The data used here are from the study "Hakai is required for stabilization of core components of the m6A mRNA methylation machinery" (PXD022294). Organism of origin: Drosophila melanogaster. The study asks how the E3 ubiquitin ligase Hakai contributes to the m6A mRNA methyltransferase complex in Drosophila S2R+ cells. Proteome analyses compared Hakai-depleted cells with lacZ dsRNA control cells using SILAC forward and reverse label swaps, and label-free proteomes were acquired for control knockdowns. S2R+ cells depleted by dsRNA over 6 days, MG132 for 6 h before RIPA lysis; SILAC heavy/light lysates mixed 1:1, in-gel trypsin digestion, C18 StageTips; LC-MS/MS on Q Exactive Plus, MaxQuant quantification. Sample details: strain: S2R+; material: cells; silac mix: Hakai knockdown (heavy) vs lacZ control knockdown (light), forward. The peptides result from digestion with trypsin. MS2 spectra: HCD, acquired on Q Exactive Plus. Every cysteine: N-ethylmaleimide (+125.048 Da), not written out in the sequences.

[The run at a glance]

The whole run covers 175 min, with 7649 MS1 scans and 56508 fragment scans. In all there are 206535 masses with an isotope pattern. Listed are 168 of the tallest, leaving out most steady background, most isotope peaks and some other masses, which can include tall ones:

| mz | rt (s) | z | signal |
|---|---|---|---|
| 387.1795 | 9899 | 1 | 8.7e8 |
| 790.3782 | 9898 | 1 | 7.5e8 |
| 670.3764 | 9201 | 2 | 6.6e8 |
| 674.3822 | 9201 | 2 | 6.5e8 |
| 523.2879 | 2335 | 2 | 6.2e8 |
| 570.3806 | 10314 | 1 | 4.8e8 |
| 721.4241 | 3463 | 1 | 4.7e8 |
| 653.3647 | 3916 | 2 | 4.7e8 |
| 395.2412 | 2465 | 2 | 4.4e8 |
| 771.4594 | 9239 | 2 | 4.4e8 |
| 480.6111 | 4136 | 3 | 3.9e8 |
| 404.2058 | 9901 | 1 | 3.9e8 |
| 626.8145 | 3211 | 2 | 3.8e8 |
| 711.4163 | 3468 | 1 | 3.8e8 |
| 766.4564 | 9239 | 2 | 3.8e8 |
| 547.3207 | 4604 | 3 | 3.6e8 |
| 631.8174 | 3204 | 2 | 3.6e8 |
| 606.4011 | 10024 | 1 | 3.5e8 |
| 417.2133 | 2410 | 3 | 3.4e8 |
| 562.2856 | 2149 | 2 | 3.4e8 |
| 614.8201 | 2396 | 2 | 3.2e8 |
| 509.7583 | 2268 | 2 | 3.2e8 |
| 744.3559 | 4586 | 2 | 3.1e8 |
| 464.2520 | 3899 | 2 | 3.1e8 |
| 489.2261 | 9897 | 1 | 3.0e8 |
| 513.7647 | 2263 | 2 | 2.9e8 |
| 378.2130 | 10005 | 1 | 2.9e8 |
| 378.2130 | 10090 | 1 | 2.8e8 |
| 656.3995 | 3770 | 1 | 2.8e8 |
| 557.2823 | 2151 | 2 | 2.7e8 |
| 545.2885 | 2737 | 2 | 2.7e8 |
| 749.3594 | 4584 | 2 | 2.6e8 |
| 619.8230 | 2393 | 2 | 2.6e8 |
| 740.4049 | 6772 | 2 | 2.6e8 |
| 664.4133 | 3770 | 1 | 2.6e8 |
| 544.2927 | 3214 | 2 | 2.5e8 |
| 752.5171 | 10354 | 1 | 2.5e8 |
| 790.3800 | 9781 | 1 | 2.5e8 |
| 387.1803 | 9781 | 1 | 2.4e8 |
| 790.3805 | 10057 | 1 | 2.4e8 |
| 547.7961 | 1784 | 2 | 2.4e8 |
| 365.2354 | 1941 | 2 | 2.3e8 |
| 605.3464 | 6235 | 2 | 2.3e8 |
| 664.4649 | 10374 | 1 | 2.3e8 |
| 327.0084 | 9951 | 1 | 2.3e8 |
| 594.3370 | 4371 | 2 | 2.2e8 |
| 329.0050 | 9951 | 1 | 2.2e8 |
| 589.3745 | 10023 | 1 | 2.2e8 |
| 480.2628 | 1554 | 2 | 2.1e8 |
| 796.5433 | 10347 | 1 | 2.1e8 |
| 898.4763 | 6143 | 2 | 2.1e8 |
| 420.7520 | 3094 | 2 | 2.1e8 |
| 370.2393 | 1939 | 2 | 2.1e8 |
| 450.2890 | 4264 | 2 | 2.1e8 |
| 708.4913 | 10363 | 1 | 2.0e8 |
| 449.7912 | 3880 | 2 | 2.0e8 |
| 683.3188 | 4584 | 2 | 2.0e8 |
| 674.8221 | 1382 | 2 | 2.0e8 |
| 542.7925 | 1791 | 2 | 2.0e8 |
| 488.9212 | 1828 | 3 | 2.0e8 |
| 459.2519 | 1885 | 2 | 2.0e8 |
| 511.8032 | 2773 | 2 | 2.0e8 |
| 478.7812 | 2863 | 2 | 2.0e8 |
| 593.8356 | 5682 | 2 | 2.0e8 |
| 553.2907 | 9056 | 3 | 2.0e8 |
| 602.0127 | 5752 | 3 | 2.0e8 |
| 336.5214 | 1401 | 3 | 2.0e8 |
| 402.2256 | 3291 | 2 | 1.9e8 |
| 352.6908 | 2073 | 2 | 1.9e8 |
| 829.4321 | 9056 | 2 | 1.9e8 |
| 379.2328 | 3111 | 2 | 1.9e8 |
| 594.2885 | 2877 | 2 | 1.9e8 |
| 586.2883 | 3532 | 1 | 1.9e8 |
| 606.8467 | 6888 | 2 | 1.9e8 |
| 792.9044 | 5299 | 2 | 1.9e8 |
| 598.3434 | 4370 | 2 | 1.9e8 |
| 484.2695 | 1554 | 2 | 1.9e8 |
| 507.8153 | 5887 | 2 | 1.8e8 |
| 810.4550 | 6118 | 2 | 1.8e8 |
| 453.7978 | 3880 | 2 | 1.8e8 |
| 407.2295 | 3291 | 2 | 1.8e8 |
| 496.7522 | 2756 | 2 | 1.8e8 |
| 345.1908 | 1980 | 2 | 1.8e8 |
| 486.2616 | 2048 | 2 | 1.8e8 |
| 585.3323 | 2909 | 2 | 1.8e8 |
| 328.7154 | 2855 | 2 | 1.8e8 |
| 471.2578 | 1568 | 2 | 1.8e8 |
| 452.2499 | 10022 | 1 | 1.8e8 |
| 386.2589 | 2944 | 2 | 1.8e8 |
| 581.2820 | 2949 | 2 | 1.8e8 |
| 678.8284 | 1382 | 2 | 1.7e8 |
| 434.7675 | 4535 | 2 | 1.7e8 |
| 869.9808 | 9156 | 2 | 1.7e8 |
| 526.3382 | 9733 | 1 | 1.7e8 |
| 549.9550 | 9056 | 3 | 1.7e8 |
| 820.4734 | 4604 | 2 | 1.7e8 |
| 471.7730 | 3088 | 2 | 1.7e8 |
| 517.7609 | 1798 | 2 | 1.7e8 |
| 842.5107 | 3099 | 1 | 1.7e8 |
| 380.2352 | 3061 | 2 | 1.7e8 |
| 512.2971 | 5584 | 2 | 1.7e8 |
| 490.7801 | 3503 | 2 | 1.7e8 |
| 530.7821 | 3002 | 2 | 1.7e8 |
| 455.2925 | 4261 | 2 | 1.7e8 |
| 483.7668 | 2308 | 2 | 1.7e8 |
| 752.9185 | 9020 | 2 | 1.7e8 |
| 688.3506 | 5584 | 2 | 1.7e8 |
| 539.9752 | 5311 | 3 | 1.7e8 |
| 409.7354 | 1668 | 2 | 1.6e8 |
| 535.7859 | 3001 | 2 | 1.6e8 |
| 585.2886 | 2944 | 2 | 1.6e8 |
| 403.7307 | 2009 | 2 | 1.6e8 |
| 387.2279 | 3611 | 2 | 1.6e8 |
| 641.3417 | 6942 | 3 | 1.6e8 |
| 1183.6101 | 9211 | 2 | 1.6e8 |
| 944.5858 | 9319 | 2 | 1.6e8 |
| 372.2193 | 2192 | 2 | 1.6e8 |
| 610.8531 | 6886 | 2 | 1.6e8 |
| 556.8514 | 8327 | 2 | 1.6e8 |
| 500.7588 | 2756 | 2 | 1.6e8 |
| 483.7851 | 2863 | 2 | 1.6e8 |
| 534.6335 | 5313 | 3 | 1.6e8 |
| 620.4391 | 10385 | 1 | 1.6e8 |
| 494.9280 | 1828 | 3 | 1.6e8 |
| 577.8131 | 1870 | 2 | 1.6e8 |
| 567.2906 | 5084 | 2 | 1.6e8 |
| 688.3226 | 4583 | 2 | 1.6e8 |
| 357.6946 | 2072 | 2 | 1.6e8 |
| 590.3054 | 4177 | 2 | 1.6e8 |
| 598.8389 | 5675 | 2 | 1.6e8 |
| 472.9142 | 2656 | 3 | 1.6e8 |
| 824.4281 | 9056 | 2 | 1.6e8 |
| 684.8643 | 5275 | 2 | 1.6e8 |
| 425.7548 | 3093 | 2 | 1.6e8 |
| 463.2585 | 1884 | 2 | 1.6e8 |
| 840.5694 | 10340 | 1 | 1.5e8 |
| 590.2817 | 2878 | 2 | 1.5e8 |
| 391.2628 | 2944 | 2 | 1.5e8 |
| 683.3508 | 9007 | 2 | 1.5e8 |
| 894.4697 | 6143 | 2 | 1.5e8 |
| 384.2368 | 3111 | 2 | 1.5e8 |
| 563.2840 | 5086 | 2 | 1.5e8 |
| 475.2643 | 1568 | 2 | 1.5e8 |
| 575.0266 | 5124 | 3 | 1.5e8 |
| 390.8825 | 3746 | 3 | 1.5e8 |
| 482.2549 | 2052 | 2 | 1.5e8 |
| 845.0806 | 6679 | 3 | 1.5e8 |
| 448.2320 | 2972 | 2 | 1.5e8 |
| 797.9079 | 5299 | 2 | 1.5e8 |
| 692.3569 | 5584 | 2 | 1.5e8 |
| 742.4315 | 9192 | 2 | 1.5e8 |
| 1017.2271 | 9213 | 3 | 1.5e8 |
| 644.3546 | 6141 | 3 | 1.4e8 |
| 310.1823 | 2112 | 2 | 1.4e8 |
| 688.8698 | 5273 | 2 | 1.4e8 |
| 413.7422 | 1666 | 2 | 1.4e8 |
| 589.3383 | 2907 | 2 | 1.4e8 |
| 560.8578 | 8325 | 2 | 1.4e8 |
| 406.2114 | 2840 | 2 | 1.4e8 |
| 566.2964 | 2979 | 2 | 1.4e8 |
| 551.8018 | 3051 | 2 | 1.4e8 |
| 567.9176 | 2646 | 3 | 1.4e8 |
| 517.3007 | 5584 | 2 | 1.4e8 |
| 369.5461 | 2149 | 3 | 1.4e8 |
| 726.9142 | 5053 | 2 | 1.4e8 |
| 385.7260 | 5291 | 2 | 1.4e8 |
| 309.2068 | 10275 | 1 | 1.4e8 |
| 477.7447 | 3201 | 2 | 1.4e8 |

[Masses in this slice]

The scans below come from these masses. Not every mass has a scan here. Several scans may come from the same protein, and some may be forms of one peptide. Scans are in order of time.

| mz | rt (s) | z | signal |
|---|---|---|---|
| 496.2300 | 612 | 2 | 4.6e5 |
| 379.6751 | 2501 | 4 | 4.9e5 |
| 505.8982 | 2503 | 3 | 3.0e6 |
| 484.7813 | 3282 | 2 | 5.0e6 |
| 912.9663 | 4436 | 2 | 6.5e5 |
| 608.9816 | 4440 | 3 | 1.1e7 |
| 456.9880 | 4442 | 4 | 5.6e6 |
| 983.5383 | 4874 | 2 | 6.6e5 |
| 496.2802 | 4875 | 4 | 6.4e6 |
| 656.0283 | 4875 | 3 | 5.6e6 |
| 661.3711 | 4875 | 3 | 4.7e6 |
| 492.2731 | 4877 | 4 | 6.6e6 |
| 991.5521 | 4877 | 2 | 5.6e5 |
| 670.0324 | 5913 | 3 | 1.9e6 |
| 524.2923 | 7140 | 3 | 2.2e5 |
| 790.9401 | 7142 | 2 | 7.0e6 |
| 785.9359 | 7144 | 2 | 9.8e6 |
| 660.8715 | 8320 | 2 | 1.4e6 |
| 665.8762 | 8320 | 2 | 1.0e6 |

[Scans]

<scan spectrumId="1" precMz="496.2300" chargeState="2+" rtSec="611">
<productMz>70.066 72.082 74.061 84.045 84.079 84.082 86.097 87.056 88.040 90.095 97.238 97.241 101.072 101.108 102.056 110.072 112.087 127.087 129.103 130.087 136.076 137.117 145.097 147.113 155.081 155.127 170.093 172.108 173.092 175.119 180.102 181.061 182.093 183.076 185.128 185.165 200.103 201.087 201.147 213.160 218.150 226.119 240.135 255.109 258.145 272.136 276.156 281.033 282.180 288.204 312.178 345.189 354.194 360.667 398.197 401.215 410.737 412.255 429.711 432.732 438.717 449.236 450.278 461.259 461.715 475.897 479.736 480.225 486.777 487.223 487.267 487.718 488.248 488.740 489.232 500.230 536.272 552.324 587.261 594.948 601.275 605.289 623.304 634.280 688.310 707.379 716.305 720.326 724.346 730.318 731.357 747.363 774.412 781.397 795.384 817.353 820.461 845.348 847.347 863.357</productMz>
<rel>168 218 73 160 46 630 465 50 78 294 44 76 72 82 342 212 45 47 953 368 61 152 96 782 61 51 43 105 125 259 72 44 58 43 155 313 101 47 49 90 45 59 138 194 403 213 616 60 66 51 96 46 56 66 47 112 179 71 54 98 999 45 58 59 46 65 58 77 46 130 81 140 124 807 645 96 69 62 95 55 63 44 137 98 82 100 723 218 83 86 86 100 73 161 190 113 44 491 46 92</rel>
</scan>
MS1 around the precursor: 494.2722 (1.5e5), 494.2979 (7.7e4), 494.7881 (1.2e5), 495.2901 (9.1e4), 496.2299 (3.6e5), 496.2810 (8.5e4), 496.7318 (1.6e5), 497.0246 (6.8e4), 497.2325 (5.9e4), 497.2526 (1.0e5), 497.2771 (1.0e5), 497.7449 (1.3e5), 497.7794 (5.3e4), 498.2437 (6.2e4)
Suggested sequence: DRPMSEEK
Conf.: highly likely, 85%
Source protein: Geranylgeranyl transferase type-2 subunit alpha (RabGGTa, Q9VN77)
Fragment annotation: {"y7^2+": 438.717, "y1-H2O": 129.103, "y1": 147.113, "b6": 716.305, "imm K-NH3": 84.082, "y2": 276.156, "b7": 845.348, "y2-H2O": 258.145, "y1-NH3": 130.087, "imm E": 102.056, "y6": 720.326, "b2": 272.136, "b2-NH3": 255.109, "imm P": 70.066, "imm E-H2O": 84.045, "prec-NH3^2+": 487.718, "prec-H2O^2+": 487.223, "a7": 817.353, "b4": 500.230, "b5": 587.261, "imm K": 101.108, "a6": 688.310, "a1": 88.040, "y6^2+": 360.667, "y7-H2O^2+": 429.711, "imm R-NH3": 112.087}

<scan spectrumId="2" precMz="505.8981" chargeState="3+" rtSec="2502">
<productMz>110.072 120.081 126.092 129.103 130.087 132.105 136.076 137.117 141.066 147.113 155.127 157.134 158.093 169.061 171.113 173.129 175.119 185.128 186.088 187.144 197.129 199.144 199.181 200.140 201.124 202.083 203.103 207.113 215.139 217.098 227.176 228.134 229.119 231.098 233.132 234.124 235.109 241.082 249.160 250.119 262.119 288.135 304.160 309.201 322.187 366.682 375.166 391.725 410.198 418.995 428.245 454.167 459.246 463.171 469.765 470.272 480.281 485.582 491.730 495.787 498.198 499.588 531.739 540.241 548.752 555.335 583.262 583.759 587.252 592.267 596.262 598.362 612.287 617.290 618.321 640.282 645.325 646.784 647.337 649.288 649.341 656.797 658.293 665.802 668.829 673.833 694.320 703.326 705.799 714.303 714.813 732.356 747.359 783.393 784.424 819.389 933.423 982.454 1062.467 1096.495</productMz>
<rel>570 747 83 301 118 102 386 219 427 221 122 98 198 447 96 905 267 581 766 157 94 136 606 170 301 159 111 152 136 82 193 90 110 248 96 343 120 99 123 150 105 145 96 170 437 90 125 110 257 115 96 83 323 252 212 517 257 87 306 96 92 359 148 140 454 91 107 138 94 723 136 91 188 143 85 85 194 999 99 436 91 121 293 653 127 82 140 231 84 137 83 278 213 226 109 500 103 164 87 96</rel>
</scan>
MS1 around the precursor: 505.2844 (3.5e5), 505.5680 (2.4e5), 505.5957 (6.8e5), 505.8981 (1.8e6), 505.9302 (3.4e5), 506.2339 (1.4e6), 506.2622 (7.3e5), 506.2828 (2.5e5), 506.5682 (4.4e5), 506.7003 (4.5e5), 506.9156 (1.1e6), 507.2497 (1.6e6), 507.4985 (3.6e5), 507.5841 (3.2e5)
Suggested sequence: ANFSNYSSWHHR(+10.01)
Conf.: almost certain, 99%
Source protein: Geranylgeranyl transferase type-2 subunit alpha (RabGGTa, Q9VN77)
Fragment annotation: {"b2": 186.088, "imm F": 120.081, "y9^2+": 592.267, "y10^2+": 665.802, "y1": 185.128, "imm H": 110.072, "y6": 819.389, "y8^2+": 548.752, "b2-NH3": 169.061, "y2": 322.187, "imm Y": 136.076, "y3": 459.246, "y7^2+": 491.730, "y5": 732.356, "y6^2+": 410.198, "a2": 158.093, "y4": 645.325, "y7": 982.454, "y8-NH3^2+": 540.241, "y9-NH3^2+": 583.759, "y10-H2O^2+": 656.797, "y9-H2O^2+": 583.262, "y8": 1096.495, "y5^2+": 366.682}

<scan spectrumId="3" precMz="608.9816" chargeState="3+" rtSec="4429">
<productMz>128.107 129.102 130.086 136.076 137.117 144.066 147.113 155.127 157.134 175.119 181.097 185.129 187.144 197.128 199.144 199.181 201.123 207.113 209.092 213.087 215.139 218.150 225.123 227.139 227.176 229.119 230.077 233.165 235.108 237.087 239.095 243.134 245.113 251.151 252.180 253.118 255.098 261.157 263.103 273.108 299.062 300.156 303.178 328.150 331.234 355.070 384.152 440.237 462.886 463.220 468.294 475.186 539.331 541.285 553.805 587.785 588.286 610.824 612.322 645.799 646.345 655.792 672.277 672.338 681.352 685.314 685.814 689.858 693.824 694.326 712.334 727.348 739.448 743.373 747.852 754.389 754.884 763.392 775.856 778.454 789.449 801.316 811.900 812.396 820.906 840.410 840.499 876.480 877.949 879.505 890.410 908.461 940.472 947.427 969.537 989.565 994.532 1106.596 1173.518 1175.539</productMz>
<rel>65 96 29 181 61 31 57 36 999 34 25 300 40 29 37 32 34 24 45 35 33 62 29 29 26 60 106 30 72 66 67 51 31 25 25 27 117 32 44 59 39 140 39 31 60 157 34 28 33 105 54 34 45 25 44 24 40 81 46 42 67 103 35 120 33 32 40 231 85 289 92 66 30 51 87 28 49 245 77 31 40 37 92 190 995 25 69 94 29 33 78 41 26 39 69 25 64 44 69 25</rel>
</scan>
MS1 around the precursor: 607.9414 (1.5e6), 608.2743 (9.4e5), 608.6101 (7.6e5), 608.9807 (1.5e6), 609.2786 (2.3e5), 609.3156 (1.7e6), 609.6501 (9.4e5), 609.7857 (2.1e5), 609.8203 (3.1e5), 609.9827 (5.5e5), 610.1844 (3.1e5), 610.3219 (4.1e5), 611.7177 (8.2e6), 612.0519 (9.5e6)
Suggested sequence: AIDFSANHETSLAHLAK
Conf.: almost certain, 99%
Source protein: Geranylgeranyl transferase type-2 subunit alpha (RabGGTa, Q9VN77)
Fragment annotation: {"a2": 157.134, "y15^2+": 820.906, "b2": 185.129, "y14^2+": 763.392, "y13^2+": 689.858, "y15-NH3^2+": 812.396, "b3": 300.156, "int. IDFS": 463.220, "y1-H2O": 129.102, "y15-H2O^2+": 811.900, "b14^2+": 747.852, "y11^2+": 610.824, "int. FS": 235.108, "y9": 969.537, "b11": 1173.518, "y8": 840.499, "y12^2+": 646.345, "y2": 218.150, "y3": 331.234, "int. ID": 229.119, "y1": 147.113, "y4": 468.294, "y14-NH3^2+": 754.884, "y5": 539.331, "int. DF": 263.103, "y10": 1106.596, "y10^2+": 553.805, "y2-NH3": 201.123, "y13-NH3^2+": 681.352, "y7": 739.448, "y1-NH3": 130.086, "y14-H2O^2+": 754.389, "int. HL": 251.151, "int. FS-CO": 207.113}

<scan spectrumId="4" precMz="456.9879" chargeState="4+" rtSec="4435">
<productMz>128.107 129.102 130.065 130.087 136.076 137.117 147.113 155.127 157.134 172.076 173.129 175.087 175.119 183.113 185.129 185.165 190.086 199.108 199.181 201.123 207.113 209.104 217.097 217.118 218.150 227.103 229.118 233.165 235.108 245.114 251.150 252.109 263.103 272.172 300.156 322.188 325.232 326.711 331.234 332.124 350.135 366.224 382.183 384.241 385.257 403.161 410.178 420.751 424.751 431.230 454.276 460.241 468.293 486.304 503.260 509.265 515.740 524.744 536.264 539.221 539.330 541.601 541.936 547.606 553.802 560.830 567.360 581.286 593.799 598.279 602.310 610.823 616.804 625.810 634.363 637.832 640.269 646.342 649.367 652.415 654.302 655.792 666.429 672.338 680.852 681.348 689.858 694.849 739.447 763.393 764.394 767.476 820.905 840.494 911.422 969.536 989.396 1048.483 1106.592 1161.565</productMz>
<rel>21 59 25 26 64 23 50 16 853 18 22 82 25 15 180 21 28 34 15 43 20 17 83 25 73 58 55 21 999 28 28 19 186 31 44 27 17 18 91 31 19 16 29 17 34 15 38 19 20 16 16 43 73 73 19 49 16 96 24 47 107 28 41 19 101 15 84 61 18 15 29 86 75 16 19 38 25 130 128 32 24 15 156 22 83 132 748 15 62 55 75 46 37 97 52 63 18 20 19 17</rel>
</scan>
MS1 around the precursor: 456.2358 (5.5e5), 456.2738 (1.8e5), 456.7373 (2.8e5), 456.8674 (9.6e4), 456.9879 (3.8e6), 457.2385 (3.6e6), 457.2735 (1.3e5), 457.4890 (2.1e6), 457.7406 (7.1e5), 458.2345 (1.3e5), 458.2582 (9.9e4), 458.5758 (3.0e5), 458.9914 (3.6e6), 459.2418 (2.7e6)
The same neutral mass as scan 3, in a different charge state and at about the same time. The peaks in common include that scan's y9, y10, y10^2+, y11^2+, y12^2+, y13^2+, y14^2+ and y15^2+.
Suggested sequence: AIDFSANHETSLAHLAK
Conf.: almost certain, 99%
Source protein: Geranylgeranyl transferase type-2 subunit alpha (RabGGTa, Q9VN77)
Fragment annotation: {"int. FS": 235.108, "a2": 157.134, "y13^2+": 689.858, "int. DF": 263.103, "b2": 185.129, "y13-NH3^2+": 681.348, "y12^2+": 646.342, "y5": 539.330, "y10^2+": 553.802, "y8": 840.494, "y3": 331.234, "y11^2+": 610.823, "int. FS-H2O": 217.097, "y13-H2O^2+": 680.852, "y4": 468.293, "y2": 218.150, "y9": 969.536, "y7": 739.447, "y1-H2O": 129.102, "y14^2+": 763.393, "int. ID": 229.118, "y1": 147.113, "y14^3+": 509.265, "b3": 300.156, "y13^3+": 460.241, "y2-NH3": 201.123, "int. SANH": 410.178, "y12-NH3^2+": 637.832, "y15^2+": 820.905, "y6": 652.415, "int. DFS-H2O": 332.124, "y11-NH3^2+": 602.310, "int. HL": 251.150, "int. LAH": 322.188, "y1-NH3": 130.087, "int. FS-CO": 207.113, "int. NH": 252.109, "y8^2+": 420.751, "y10": 1106.592, "y15^3+": 547.606, "int. DFS": 350.135, "y6^2+": 326.711, "int. AH": 209.104, "y12^3+": 431.230}

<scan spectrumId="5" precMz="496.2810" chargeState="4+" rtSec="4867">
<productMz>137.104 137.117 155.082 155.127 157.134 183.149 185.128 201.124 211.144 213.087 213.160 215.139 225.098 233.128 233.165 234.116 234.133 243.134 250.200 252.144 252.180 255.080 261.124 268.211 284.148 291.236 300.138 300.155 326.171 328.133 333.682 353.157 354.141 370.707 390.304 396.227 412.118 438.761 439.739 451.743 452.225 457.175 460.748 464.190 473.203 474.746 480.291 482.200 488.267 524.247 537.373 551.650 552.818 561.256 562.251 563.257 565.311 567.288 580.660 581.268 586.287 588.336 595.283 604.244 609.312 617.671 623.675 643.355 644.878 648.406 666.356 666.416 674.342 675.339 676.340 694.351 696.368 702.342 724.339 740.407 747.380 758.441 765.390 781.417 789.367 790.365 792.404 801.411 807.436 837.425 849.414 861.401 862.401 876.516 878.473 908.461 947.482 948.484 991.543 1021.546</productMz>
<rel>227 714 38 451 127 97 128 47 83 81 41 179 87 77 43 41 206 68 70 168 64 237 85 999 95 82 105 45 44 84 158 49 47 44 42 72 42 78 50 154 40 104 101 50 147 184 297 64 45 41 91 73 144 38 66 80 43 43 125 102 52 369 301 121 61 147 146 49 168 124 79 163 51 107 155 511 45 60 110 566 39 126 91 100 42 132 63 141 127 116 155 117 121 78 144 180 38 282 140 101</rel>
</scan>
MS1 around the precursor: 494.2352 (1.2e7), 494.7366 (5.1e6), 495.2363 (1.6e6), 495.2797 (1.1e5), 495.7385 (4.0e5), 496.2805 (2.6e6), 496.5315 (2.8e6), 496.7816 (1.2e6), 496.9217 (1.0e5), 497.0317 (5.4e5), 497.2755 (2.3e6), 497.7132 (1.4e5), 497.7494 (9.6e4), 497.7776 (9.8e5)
Suggested sequence: LESHGAVLALDK(+8.01)PYPDIK(+8.01)
Conf.: almost certain, 99%
Source protein: Geranylgeranyl transferase type-2 subunit alpha (RabGGTa, Q9VN77)
Fragment annotation: {"y2": 268.211, "y1-H2O": 137.117, "y6": 740.407, "b7": 694.351, "y1": 155.127, "y10^2+": 588.336, "b6": 595.283, "y4": 480.291, "a2": 215.139, "int. DK(+8.01)": 252.144, "y11^2+": 644.878, "b7-H2O": 676.340, "int. PYPD": 473.203, "y17^3+": 623.675, "b9": 878.473, "y9^2+": 552.818, "int. LA": 185.128, "int. LA-CO": 157.134, "b8": 807.436, "y14^2+": 758.441, "y16^3+": 580.660, "int. SH": 225.098, "int. PY": 261.124, "int. PD": 213.087, "a7": 666.356, "y7": 876.516, "y7^2+": 438.761, "int. PY-CO": 233.128, "y15^3+": 551.650, "y2-H2O": 250.200, "b2": 243.134, "int. PYPDI": 586.287, "b9^2+": 439.739, "int. SHGA": 353.157, "y5": 643.355, "int. ESH": 354.141, "int. ALD": 300.155, "int. PDI": 326.171, "y6^2+": 370.707, "a6": 567.288, "b4^2+": 234.116, "int. VL": 213.160, "b5": 524.247}

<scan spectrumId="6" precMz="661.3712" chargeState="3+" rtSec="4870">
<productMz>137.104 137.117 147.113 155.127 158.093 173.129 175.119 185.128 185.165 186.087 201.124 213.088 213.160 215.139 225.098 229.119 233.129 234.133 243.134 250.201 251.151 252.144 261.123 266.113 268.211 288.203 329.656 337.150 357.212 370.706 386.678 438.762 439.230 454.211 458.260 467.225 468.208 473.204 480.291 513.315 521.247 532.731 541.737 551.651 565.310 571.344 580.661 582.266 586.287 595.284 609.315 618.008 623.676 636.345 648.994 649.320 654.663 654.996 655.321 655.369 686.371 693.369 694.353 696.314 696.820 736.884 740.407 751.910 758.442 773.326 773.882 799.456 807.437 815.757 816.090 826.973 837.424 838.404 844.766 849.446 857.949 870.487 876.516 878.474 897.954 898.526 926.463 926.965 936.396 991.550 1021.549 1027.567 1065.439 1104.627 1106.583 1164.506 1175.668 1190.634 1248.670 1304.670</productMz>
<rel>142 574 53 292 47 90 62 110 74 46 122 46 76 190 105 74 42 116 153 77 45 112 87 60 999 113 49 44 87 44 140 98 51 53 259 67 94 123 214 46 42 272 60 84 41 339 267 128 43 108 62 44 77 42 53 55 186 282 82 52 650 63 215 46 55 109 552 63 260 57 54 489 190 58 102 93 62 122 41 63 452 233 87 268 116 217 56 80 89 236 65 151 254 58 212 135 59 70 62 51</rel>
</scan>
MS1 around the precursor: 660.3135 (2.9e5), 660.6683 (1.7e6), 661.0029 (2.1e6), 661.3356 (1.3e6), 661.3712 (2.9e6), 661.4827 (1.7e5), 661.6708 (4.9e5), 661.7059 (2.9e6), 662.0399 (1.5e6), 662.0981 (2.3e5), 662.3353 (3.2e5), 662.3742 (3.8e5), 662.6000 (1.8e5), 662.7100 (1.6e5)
The same neutral mass as scan 5, in a different charge state and at about the same time. The peaks in common include that scan's y6, y6^2+, y7, y7^2+, y14^2+, y15^3+, y16^3+ and y17^3+.
Suggested sequence: LESHGAVLALDK(+8.01)PYPDIK(+8.01)
Conf.: almost certain, 99%
Source protein: Geranylgeranyl transferase type-2 subunit alpha (RabGGTa, Q9VN77)
Fragment annotation: {"y2": 268.211, "y1-H2O": 137.117, "y6": 740.407, "b16^2+": 857.949, "y1": 155.127, "b9": 878.474, "y16^3+": 580.661, "y14^2+": 758.442, "b10": 991.550, "y16^2+": 870.487, "b7": 694.353, "y4": 480.291, "b11": 1106.583, "a2": 215.139, "b8": 807.437, "b2": 243.134, "int. PYPD": 473.204, "b6": 595.284, "y7^2+": 438.762, "y15^2+": 826.973, "y7": 876.516, "y15^3+": 551.651, "y2-H2O": 250.201, "y17^3+": 623.676, "b4": 467.225, "b14^2+": 751.910, "y10": 1175.668, "y9": 1104.627, "prec-H2O^3+": 655.369, "a4": 439.230, "y6^2+": 370.706, "int. PYPDI": 586.287}

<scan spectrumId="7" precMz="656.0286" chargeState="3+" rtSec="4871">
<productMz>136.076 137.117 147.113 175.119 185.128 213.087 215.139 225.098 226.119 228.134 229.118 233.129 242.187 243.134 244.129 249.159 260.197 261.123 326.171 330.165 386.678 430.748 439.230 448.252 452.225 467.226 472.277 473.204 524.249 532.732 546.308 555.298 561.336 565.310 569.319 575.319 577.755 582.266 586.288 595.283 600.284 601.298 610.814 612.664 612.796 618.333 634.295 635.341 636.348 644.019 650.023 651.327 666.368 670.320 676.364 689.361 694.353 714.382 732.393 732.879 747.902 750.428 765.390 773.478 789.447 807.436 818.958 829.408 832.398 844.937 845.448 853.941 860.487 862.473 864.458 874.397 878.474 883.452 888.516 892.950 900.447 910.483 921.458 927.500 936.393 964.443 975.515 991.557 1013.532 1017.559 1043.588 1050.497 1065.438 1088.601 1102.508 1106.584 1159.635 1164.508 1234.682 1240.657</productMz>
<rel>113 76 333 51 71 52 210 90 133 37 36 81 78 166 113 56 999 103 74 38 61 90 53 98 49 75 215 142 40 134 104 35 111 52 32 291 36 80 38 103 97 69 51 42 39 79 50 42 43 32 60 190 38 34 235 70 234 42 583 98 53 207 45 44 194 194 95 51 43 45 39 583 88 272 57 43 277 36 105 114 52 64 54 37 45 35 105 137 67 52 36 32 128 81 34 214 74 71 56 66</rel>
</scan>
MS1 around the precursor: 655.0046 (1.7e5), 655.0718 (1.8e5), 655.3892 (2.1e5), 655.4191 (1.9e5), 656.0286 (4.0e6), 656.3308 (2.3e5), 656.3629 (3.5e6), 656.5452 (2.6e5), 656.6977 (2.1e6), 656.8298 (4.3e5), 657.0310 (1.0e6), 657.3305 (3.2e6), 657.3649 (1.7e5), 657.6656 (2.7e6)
Against scan 6, this peptide measures about 16.03 Da lighter. Recurring here: scan 6's b2, b4, b6, b7, b8, b9, b10 and b11. Moved by the same mass, divided by the ion's charge: scan 6's y7 to 860.487, y7^2+ to 430.748, y9 to 1088.601, y10 to 1159.635, y14^2+ to 750.428.
Suggested sequence: LESHGAVLALDKPYPDIK
Conf.: almost certain, 99%
Source protein: Geranylgeranyl transferase type-2 subunit alpha (RabGGTa, Q9VN77)
Fragment annotation: {"y2": 260.197, "y6": 732.393, "b16^2+": 853.941, "y1": 147.113, "y16^3+": 575.319, "b9": 878.474, "y16^2+": 862.473, "b7": 694.353, "y4": 472.277, "b11": 1106.584, "a2": 215.139, "y14^2+": 750.428, "b8": 807.436, "b2": 243.134, "int. PYPD": 473.204, "b10": 991.557, "int. DK": 244.129, "imm Y": 136.076, "y8": 975.515, "y15^3+": 546.308, "b6": 595.283, "int. PY": 261.123, "y15^2+": 818.958, "int. SH": 225.098, "y7^2+": 430.748, "y7": 860.487, "int. PY-CO": 233.129, "y9": 1088.601, "y17^3+": 618.333, "y2-H2O": 242.187, "b4": 467.226, "y10": 1159.635, "int. PDI": 326.171, "int. LA": 185.128, "b17^2+": 910.483, "prec-H2O^3+": 650.023, "b12": 1234.682, "b14^2+": 747.902, "a4": 439.230, "int. PD": 213.087, "b16-H2O^2+": 844.937, "y6-H2O": 714.382, "y5": 635.341, "b5": 524.249, "b3": 330.165, "b13^2+": 666.368, "int. PYPDI": 586.288, "int. GAV": 228.134, "int. LD": 229.118}

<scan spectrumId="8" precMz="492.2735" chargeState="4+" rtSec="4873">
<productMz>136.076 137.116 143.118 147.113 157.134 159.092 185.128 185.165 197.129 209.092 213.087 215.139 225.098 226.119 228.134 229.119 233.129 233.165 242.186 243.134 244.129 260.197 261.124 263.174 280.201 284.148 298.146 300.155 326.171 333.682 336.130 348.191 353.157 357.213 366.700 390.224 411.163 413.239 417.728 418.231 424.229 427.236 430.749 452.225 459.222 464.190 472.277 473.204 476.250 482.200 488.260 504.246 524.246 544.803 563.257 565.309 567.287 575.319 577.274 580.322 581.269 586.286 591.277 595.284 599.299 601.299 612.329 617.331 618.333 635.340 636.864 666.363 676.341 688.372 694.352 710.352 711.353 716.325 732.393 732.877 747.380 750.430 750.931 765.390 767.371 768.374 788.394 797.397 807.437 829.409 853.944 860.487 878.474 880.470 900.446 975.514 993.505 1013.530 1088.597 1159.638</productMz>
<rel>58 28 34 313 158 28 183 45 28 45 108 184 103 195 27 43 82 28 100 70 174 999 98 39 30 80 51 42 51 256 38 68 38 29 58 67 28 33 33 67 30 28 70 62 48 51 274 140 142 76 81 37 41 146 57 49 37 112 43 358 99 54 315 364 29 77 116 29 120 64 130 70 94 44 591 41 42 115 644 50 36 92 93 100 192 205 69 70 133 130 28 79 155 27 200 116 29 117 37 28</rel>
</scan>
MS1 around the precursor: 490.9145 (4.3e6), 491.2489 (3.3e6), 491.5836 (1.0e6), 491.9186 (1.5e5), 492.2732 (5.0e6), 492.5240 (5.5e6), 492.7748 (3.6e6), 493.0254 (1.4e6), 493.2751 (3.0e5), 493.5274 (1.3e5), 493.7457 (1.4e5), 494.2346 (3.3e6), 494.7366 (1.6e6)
The same neutral mass as scan 7, at another charge and at about the same time. Recurring here: scan 7's y7, y7^2+, y8, y9, y10, y14^2+, y16^3+ and y17^3+.
Suggested sequence: LESHGAVLALDKPYPDIK
Conf.: almost certain, 99%
Source protein: Geranylgeranyl transferase type-2 subunit alpha (RabGGTa, Q9VN77)
Fragment annotation: {"y2": 260.197, "y6": 732.393, "b7": 694.352, "b6": 595.284, "y10^2+": 580.322, "y1": 147.113, "y4": 472.277, "a2": 215.139, "int. LA": 185.128, "int. DK": 244.129, "int. LA-CO": 157.134, "b9": 878.474, "y9^2+": 544.803, "int. PYPD": 473.204, "b8": 807.437, "y11^2+": 636.864, "y17^3+": 618.333, "y8": 975.514, "y16^3+": 575.319, "int. PD": 213.087, "int. SH": 225.098, "y2-H2O": 242.186, "int. PY": 261.124, "b7-H2O": 676.341, "y14^2+ 13C": 750.931, "y14^2+": 750.430, "int. PY-CO": 233.129, "y8^2+": 488.260, "y7": 860.487, "y7^2+": 430.749, "b2": 243.134, "b13^2+": 666.363, "y5": 635.340, "y6^2+": 366.700, "imm Y": 136.076, "int. PYPDI": 586.286, "b6^2+": 298.146, "int. PDI": 326.171, "int. LD": 229.119, "b6-H2O": 577.274, "int. ALD": 300.155, "b5": 524.246, "int. SHGA": 353.157, "a6": 567.287, "int. DKPY": 504.246, "y9": 1088.597, "int. LALD": 413.239, "y5-H2O": 617.331, "y3-H2O": 357.213, "int. ESHG": 411.163, "y10": 1159.638, "b16^2+": 853.944, "int. GAV": 228.134}

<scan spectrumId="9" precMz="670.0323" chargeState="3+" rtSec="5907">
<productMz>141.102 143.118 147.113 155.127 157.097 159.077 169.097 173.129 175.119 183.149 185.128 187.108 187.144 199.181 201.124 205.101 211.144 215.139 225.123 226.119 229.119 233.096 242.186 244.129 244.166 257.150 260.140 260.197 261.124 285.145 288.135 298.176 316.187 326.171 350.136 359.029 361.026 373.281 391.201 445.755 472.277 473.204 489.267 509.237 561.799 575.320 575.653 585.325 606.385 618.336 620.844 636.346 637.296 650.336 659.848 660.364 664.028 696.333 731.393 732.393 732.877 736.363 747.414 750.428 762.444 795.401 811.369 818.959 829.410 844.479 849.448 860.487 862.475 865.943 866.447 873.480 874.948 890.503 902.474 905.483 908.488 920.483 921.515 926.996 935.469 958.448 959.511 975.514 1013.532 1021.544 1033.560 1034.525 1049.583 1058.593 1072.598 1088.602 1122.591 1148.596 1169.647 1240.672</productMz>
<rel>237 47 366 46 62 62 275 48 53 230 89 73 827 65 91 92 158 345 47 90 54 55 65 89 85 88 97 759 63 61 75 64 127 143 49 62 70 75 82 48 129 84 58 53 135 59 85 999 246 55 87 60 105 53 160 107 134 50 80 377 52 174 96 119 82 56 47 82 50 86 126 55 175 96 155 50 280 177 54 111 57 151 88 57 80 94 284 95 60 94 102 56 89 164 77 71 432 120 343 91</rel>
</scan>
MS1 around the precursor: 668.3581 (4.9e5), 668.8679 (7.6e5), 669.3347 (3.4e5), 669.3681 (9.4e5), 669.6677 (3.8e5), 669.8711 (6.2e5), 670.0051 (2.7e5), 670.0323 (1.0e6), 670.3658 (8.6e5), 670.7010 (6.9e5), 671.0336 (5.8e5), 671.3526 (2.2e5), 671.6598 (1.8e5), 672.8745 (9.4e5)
Relative to scan 8, this peptide measures about 42.01 Da heavier. Shared peaks include scan 8's y4, y6, y7, y8, y9, y14^2+, y16^3+ and y17^3+. Shifted by that mass: scan 8's b2 to 285.145, b6 to 637.296, b7 to 736.363, b8 to 849.448, b9 to 920.483.
Suggested sequence: (+42.01)-LESHGAVLALDKPYPDIK
Conf.: more likely than not, 75%
Source protein: Geranylgeranyl transferase type-2 subunit alpha (RabGGTa, Q9VN77), if the peptide is right
Fragment annotation: {"y2": 260.197, "y6": 732.393, "y1": 147.113, "b16^2+": 874.948, "y16^2+": 862.475, "b7": 736.363, "b16-H2O^2+ 13C": 866.447, "b9": 920.483, "int. PDI": 326.171, "prec-H2O^3+": 664.028, "y4": 472.277, "b8": 849.448, "b11": 1148.596, "y14^2+": 750.428, "b6": 637.296, "b10": 1033.560, "b16-H2O^2+": 865.943, "y8": 975.514, "a2": 257.150, "y16^3+ 13C": 575.653, "int. PYPD": 473.204, "y15^2+": 818.959, "y9": 1088.602, "y2-H2O": 242.186, "b2": 285.145, "y16^3+": 575.320, "y17^2+": 926.996, "y7": 860.487, "y17^3+": 618.336, "b9-H2O": 902.474, "b4": 509.237}

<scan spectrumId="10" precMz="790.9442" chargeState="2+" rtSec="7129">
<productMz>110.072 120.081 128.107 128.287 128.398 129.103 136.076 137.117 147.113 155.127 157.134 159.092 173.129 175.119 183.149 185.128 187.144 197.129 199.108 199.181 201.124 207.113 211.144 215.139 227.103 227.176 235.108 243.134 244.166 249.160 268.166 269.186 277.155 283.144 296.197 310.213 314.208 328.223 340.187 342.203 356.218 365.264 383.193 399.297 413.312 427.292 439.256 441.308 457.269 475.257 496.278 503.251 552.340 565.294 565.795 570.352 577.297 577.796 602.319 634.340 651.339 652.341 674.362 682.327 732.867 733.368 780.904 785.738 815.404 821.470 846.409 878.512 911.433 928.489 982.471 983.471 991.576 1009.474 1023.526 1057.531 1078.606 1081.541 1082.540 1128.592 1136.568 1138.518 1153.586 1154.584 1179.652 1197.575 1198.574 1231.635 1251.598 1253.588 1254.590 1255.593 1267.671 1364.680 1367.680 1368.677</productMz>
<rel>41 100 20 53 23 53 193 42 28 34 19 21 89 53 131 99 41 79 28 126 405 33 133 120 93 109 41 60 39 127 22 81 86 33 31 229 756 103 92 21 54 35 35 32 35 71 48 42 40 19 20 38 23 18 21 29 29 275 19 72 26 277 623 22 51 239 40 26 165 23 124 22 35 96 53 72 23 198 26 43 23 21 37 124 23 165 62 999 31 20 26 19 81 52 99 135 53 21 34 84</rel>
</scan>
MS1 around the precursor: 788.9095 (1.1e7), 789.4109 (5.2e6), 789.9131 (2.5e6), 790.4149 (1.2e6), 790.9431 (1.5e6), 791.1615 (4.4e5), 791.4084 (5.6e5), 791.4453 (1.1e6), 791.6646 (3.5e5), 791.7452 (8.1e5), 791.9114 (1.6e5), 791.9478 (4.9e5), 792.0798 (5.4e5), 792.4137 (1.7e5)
Suggested sequence: SLLLPELYPNQQR(+10.01)
Conf.: highly likely, 90%
Source protein: Geranylgeranyl transferase type-2 subunit alpha (RabGGTa, Q9VN77)
Fragment annotation: {"y9": 1154.584, "b3": 314.208, "b2": 201.124, "y5": 652.341, "y9^2+": 577.796, "imm Y": 136.076, "y6": 815.404, "y1": 185.128, "y7": 928.489, "int. LPE": 340.187, "a2": 173.129, "y10^2+": 634.340, "b4": 427.292, "y10": 1267.671, "y8": 1057.531, "int. PELY": 503.251, "a4": 399.297, "b3-H2O": 296.197, "y9-H2O": 1136.568}

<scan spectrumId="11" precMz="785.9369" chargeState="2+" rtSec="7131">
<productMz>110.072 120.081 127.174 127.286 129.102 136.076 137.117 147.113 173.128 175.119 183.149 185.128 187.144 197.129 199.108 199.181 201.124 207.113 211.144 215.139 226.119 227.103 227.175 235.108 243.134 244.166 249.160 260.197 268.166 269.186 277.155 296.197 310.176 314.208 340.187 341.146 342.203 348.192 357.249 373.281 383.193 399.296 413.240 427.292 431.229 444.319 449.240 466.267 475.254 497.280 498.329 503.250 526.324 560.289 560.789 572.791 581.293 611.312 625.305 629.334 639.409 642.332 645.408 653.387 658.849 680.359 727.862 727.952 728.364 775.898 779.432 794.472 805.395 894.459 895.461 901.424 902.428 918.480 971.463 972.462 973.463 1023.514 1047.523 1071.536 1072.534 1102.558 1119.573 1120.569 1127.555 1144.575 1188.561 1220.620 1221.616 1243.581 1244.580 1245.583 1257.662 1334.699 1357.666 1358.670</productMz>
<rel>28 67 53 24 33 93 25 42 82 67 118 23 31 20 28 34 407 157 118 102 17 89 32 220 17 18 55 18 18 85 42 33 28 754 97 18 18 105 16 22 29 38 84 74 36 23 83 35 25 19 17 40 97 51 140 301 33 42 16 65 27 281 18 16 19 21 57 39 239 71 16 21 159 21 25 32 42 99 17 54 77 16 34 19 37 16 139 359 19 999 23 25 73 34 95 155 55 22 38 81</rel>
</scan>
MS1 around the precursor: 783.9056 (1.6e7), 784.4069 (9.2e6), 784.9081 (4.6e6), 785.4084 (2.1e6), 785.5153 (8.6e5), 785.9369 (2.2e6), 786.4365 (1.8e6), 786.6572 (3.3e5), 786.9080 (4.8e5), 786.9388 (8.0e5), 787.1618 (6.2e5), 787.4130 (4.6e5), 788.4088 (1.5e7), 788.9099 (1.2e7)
Against scan 10, the neutral mass is about 10.01 Da lighter. Shared peaks include that scan's b2, b3 and b4. Moved by the same mass: scan 10's y1 to 175.119, y5 to 642.332, y6 to 805.395, y7 to 918.480, y8 to 1047.523.
Suggested sequence: SLLLPELYPNQQR
Conf.: almost certain, 99%
Source protein: Geranylgeranyl transferase type-2 subunit alpha (RabGGTa, Q9VN77)
Fragment annotation: {"y9": 1144.575, "b3": 314.208, "b2": 201.124, "y9^2+": 572.791, "y5": 642.332, "y6": 805.395, "int. LP-CO": 183.149, "int. LP": 211.144, "int. EL-CO": 215.139, "y7": 918.480, "int. LPE": 340.187, "imm Y": 136.076, "int. PE": 227.103, "a2": 173.128, "b4": 427.292, "y1": 175.119, "y10^2+": 629.334, "y10": 1257.662, "int. LY-CO": 249.160, "int. LY": 277.155, "int. PELY": 503.250, "a4": 399.296, "int. LL-CO": 199.181, "y8": 1047.523, "b3-H2O": 296.197, "int. LL": 227.175, "int. PE-CO": 199.108, "y9-NH3": 1127.555, "int. EL": 243.134, "b6": 653.387, "y5-NH3": 625.305}

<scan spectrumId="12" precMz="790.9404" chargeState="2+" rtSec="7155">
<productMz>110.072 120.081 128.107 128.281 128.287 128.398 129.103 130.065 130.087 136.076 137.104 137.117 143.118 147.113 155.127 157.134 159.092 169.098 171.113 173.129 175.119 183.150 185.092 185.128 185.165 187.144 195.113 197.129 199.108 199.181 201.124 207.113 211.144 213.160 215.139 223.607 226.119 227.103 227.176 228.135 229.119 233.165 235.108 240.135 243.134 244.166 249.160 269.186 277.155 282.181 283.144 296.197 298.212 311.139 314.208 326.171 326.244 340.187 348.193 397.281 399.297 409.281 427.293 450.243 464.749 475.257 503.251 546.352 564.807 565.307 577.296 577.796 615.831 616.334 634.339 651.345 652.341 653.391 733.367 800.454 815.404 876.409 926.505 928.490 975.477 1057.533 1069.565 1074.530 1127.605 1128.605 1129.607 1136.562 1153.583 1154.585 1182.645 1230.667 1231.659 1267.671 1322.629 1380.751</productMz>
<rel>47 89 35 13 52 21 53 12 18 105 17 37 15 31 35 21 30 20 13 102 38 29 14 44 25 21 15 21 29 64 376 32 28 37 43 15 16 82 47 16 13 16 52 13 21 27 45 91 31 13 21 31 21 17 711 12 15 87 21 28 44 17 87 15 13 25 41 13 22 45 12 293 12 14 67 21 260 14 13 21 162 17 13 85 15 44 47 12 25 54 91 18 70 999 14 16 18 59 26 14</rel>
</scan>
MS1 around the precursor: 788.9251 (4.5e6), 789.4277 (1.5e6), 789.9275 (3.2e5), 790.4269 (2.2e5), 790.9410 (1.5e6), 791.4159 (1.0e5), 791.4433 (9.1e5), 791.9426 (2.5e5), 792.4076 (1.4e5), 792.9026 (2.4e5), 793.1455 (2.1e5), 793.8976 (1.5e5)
Same precursor as scan 10 and at about the same time. The peaks in common include that scan's y5, y6, y7, y8, y9, y9^2+, y10 and y10^2+.
Suggested sequence: SLLLPELYPNQQR(+10.01)
Conf.: almost certain, 99%
Source protein: Geranylgeranyl transferase type-2 subunit alpha (RabGGTa, Q9VN77)
Fragment annotation: {"y9": 1154.585, "b3": 314.208, "b2": 201.124, "y9^2+": 577.796, "y5": 652.341, "y6": 815.404, "imm Y": 136.076, "a2": 173.129, "b4": 427.293, "int. LPE": 340.187, "y7": 928.490, "int. PE": 227.103, "y10^2+": 634.339, "int. LL-CO": 199.181, "y10": 1267.671, "int. LL": 227.176, "int. LY-CO": 249.160, "y1": 185.128, "a4": 399.297, "y8": 1057.533, "int. EL-CO": 215.139, "int. PELY": 503.251, "int. LY": 277.155, "b3-H2O": 296.197, "int. LP-CO": 183.150, "int. PE-CO": 199.108, "int. LP": 211.144, "int. EL": 243.134, "b4-H2O": 409.281, "b6": 653.391, "y11": 1380.751, "y7^2+": 464.749}

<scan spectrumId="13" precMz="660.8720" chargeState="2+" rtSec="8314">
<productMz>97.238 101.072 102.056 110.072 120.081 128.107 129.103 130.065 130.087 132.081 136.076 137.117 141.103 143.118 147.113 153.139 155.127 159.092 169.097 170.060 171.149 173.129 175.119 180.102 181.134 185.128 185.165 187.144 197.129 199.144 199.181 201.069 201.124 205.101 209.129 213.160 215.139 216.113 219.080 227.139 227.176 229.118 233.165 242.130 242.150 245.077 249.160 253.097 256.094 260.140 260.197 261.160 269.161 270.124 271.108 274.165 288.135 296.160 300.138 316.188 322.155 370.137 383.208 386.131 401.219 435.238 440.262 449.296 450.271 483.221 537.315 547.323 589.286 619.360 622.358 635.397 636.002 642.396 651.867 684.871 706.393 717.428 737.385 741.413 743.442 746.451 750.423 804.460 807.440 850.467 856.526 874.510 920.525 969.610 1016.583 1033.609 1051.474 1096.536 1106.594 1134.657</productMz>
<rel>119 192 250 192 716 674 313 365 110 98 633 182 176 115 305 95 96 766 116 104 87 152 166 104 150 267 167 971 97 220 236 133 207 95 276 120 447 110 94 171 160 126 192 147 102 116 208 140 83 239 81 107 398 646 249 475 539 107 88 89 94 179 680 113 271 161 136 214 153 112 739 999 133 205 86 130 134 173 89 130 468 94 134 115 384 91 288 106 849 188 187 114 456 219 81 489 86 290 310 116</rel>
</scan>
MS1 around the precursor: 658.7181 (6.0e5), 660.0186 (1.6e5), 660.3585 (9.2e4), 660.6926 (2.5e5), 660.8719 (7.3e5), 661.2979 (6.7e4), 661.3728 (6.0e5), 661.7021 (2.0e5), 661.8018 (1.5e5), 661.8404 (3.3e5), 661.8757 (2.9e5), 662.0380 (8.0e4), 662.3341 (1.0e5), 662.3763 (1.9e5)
Suggested sequence: WTLLTSALLM(+15.99)R
Conf.: almost certain, 99%
Source protein: Geranylgeranyl transferase type-2 subunit alpha (RabGGTa, Q9VN77)
Fragment annotation: {"y7": 807.440, "imm W": 159.092, "b3-H2O": 383.208, "b2-H2O": 270.124, "b2": 288.135, "y9": 1033.609, "y6": 706.393, "y8": 920.525, "y7-CH4SO": 743.442, "b3": 401.219, "a2": 260.140, "y9-CH4SO": 969.610, "y5": 619.360, "y8-CH4SO": 856.526, "y6-CH4SO": 642.396, "y1": 175.119, "y3": 435.238, "y10": 1134.657, "y2": 322.155, "prec-H2O^2+": 651.867, "y9-NH3": 1016.583}
Likely co-fragmented peptide: TITMQMELLLK (2+), giving y1 147.113, b2 215.139, y2 260.197, b3 316.188, y6 746.451, y7 874.510, y9 1106.594

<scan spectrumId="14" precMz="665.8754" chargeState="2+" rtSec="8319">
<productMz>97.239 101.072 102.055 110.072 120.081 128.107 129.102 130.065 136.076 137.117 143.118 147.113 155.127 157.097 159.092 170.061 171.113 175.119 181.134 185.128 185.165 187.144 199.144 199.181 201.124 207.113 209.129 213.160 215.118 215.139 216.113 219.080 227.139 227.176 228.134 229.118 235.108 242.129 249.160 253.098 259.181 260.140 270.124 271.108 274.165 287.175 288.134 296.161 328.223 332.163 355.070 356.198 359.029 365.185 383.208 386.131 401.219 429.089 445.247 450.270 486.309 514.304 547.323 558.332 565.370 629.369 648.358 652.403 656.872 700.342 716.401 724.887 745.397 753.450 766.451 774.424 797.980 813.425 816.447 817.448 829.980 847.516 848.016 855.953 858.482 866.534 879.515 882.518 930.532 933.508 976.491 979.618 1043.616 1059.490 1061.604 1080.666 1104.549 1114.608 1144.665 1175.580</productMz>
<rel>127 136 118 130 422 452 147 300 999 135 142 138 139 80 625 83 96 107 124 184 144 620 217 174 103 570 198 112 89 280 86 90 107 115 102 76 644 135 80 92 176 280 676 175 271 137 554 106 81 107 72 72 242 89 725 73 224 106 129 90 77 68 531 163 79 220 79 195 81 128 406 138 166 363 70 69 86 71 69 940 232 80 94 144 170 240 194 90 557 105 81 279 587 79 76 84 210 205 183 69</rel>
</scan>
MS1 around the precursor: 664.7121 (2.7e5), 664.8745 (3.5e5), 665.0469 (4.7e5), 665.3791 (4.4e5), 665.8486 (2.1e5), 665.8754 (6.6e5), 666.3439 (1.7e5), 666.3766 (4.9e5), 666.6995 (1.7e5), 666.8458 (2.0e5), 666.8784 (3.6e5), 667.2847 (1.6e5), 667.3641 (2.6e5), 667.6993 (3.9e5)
Compared with scan 13, the neutral mass is about 10.01 Da heavier. Recurring here: scan 13's b2 and b3. Moved by the same mass: that scan's y1 to 185.128, y2 to 332.163, y3 to 445.247, y5 to 629.369, y6 to 716.401.
Suggested sequence: WTLLTSALLM(+15.99)R(+10.01)
Conf.: almost certain, 99%
Source protein: Geranylgeranyl transferase type-2 subunit alpha (RabGGTa, Q9VN77)
Fragment annotation: {"y7": 817.448, "b3-H2O": 383.208, "b2-H2O": 270.124, "imm W": 159.092, "y9": 1043.616, "y8": 930.532, "b2": 288.134, "y6": 716.401, "y7-CH4SO": 753.450, "a2": 260.140, "y9-CH4SO": 979.618, "y8-CH4SO": 866.534, "b3": 401.219, "y5": 629.369, "y6-CH4SO": 652.403, "y1": 185.128, "y10": 1144.665, "y4": 558.332, "y3": 445.247, "y2": 332.163, "y10-CH4SO": 1080.666, "int. TLL": 328.223, "prec-H2O^2+": 656.872, "y5-CH4SO": 565.370, "a4": 486.309, "b4": 514.304}

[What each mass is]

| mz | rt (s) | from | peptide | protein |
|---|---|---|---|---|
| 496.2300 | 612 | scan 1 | DRPMSEEK | RabGGTa |
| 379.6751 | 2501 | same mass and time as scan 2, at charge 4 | ANFSNYSSWHHR(+10.01) | RabGGTa |
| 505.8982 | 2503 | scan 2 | ANFSNYSSWHHR(+10.01) | RabGGTa |
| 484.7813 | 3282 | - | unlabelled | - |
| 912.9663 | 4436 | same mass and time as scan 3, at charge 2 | AIDFSANHETSLAHLAK | RabGGTa |
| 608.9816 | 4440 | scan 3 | AIDFSANHETSLAHLAK | RabGGTa |
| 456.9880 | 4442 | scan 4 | AIDFSANHETSLAHLAK | RabGGTa |
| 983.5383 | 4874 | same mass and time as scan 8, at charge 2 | LESHGAVLALDKPYPDIK | RabGGTa |
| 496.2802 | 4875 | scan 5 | LESHGAVLALDK(+8.01)PYPDIK(+8.01) | RabGGTa |
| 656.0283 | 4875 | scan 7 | LESHGAVLALDKPYPDIK | RabGGTa |
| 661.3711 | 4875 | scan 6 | LESHGAVLALDK(+8.01)PYPDIK(+8.01) | RabGGTa |
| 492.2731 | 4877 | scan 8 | LESHGAVLALDKPYPDIK | RabGGTa |
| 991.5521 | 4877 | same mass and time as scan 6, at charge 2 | LESHGAVLALDK(+8.01)PYPDIK(+8.01) | RabGGTa |
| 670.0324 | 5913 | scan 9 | (+42.01)-LESHGAVLALDKPYPDIK (uncertain) | RabGGTa, if the peptide is right |
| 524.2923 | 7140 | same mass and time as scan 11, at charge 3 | SLLLPELYPNQQR | RabGGTa |
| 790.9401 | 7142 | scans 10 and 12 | SLLLPELYPNQQR(+10.01) | RabGGTa |
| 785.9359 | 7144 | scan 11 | SLLLPELYPNQQR | RabGGTa |
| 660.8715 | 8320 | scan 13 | WTLLTSALLM(+15.99)R | RabGGTa |
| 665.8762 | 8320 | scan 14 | WTLLTSALLM(+15.99)R(+10.01) | RabGGTa |

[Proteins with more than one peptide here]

- Scans 1, 2, 3, 4, 5, 6, 7, 8, 10, 11, 12, 13 and 14: 6 peptides of Geranylgeranyl transferase type-2 subunit alpha (RabGGTa, Q9VN77). These scans cover residues 205-237, 283-300 and 402-429 of its 515 residues. Scan 9 may belong here too.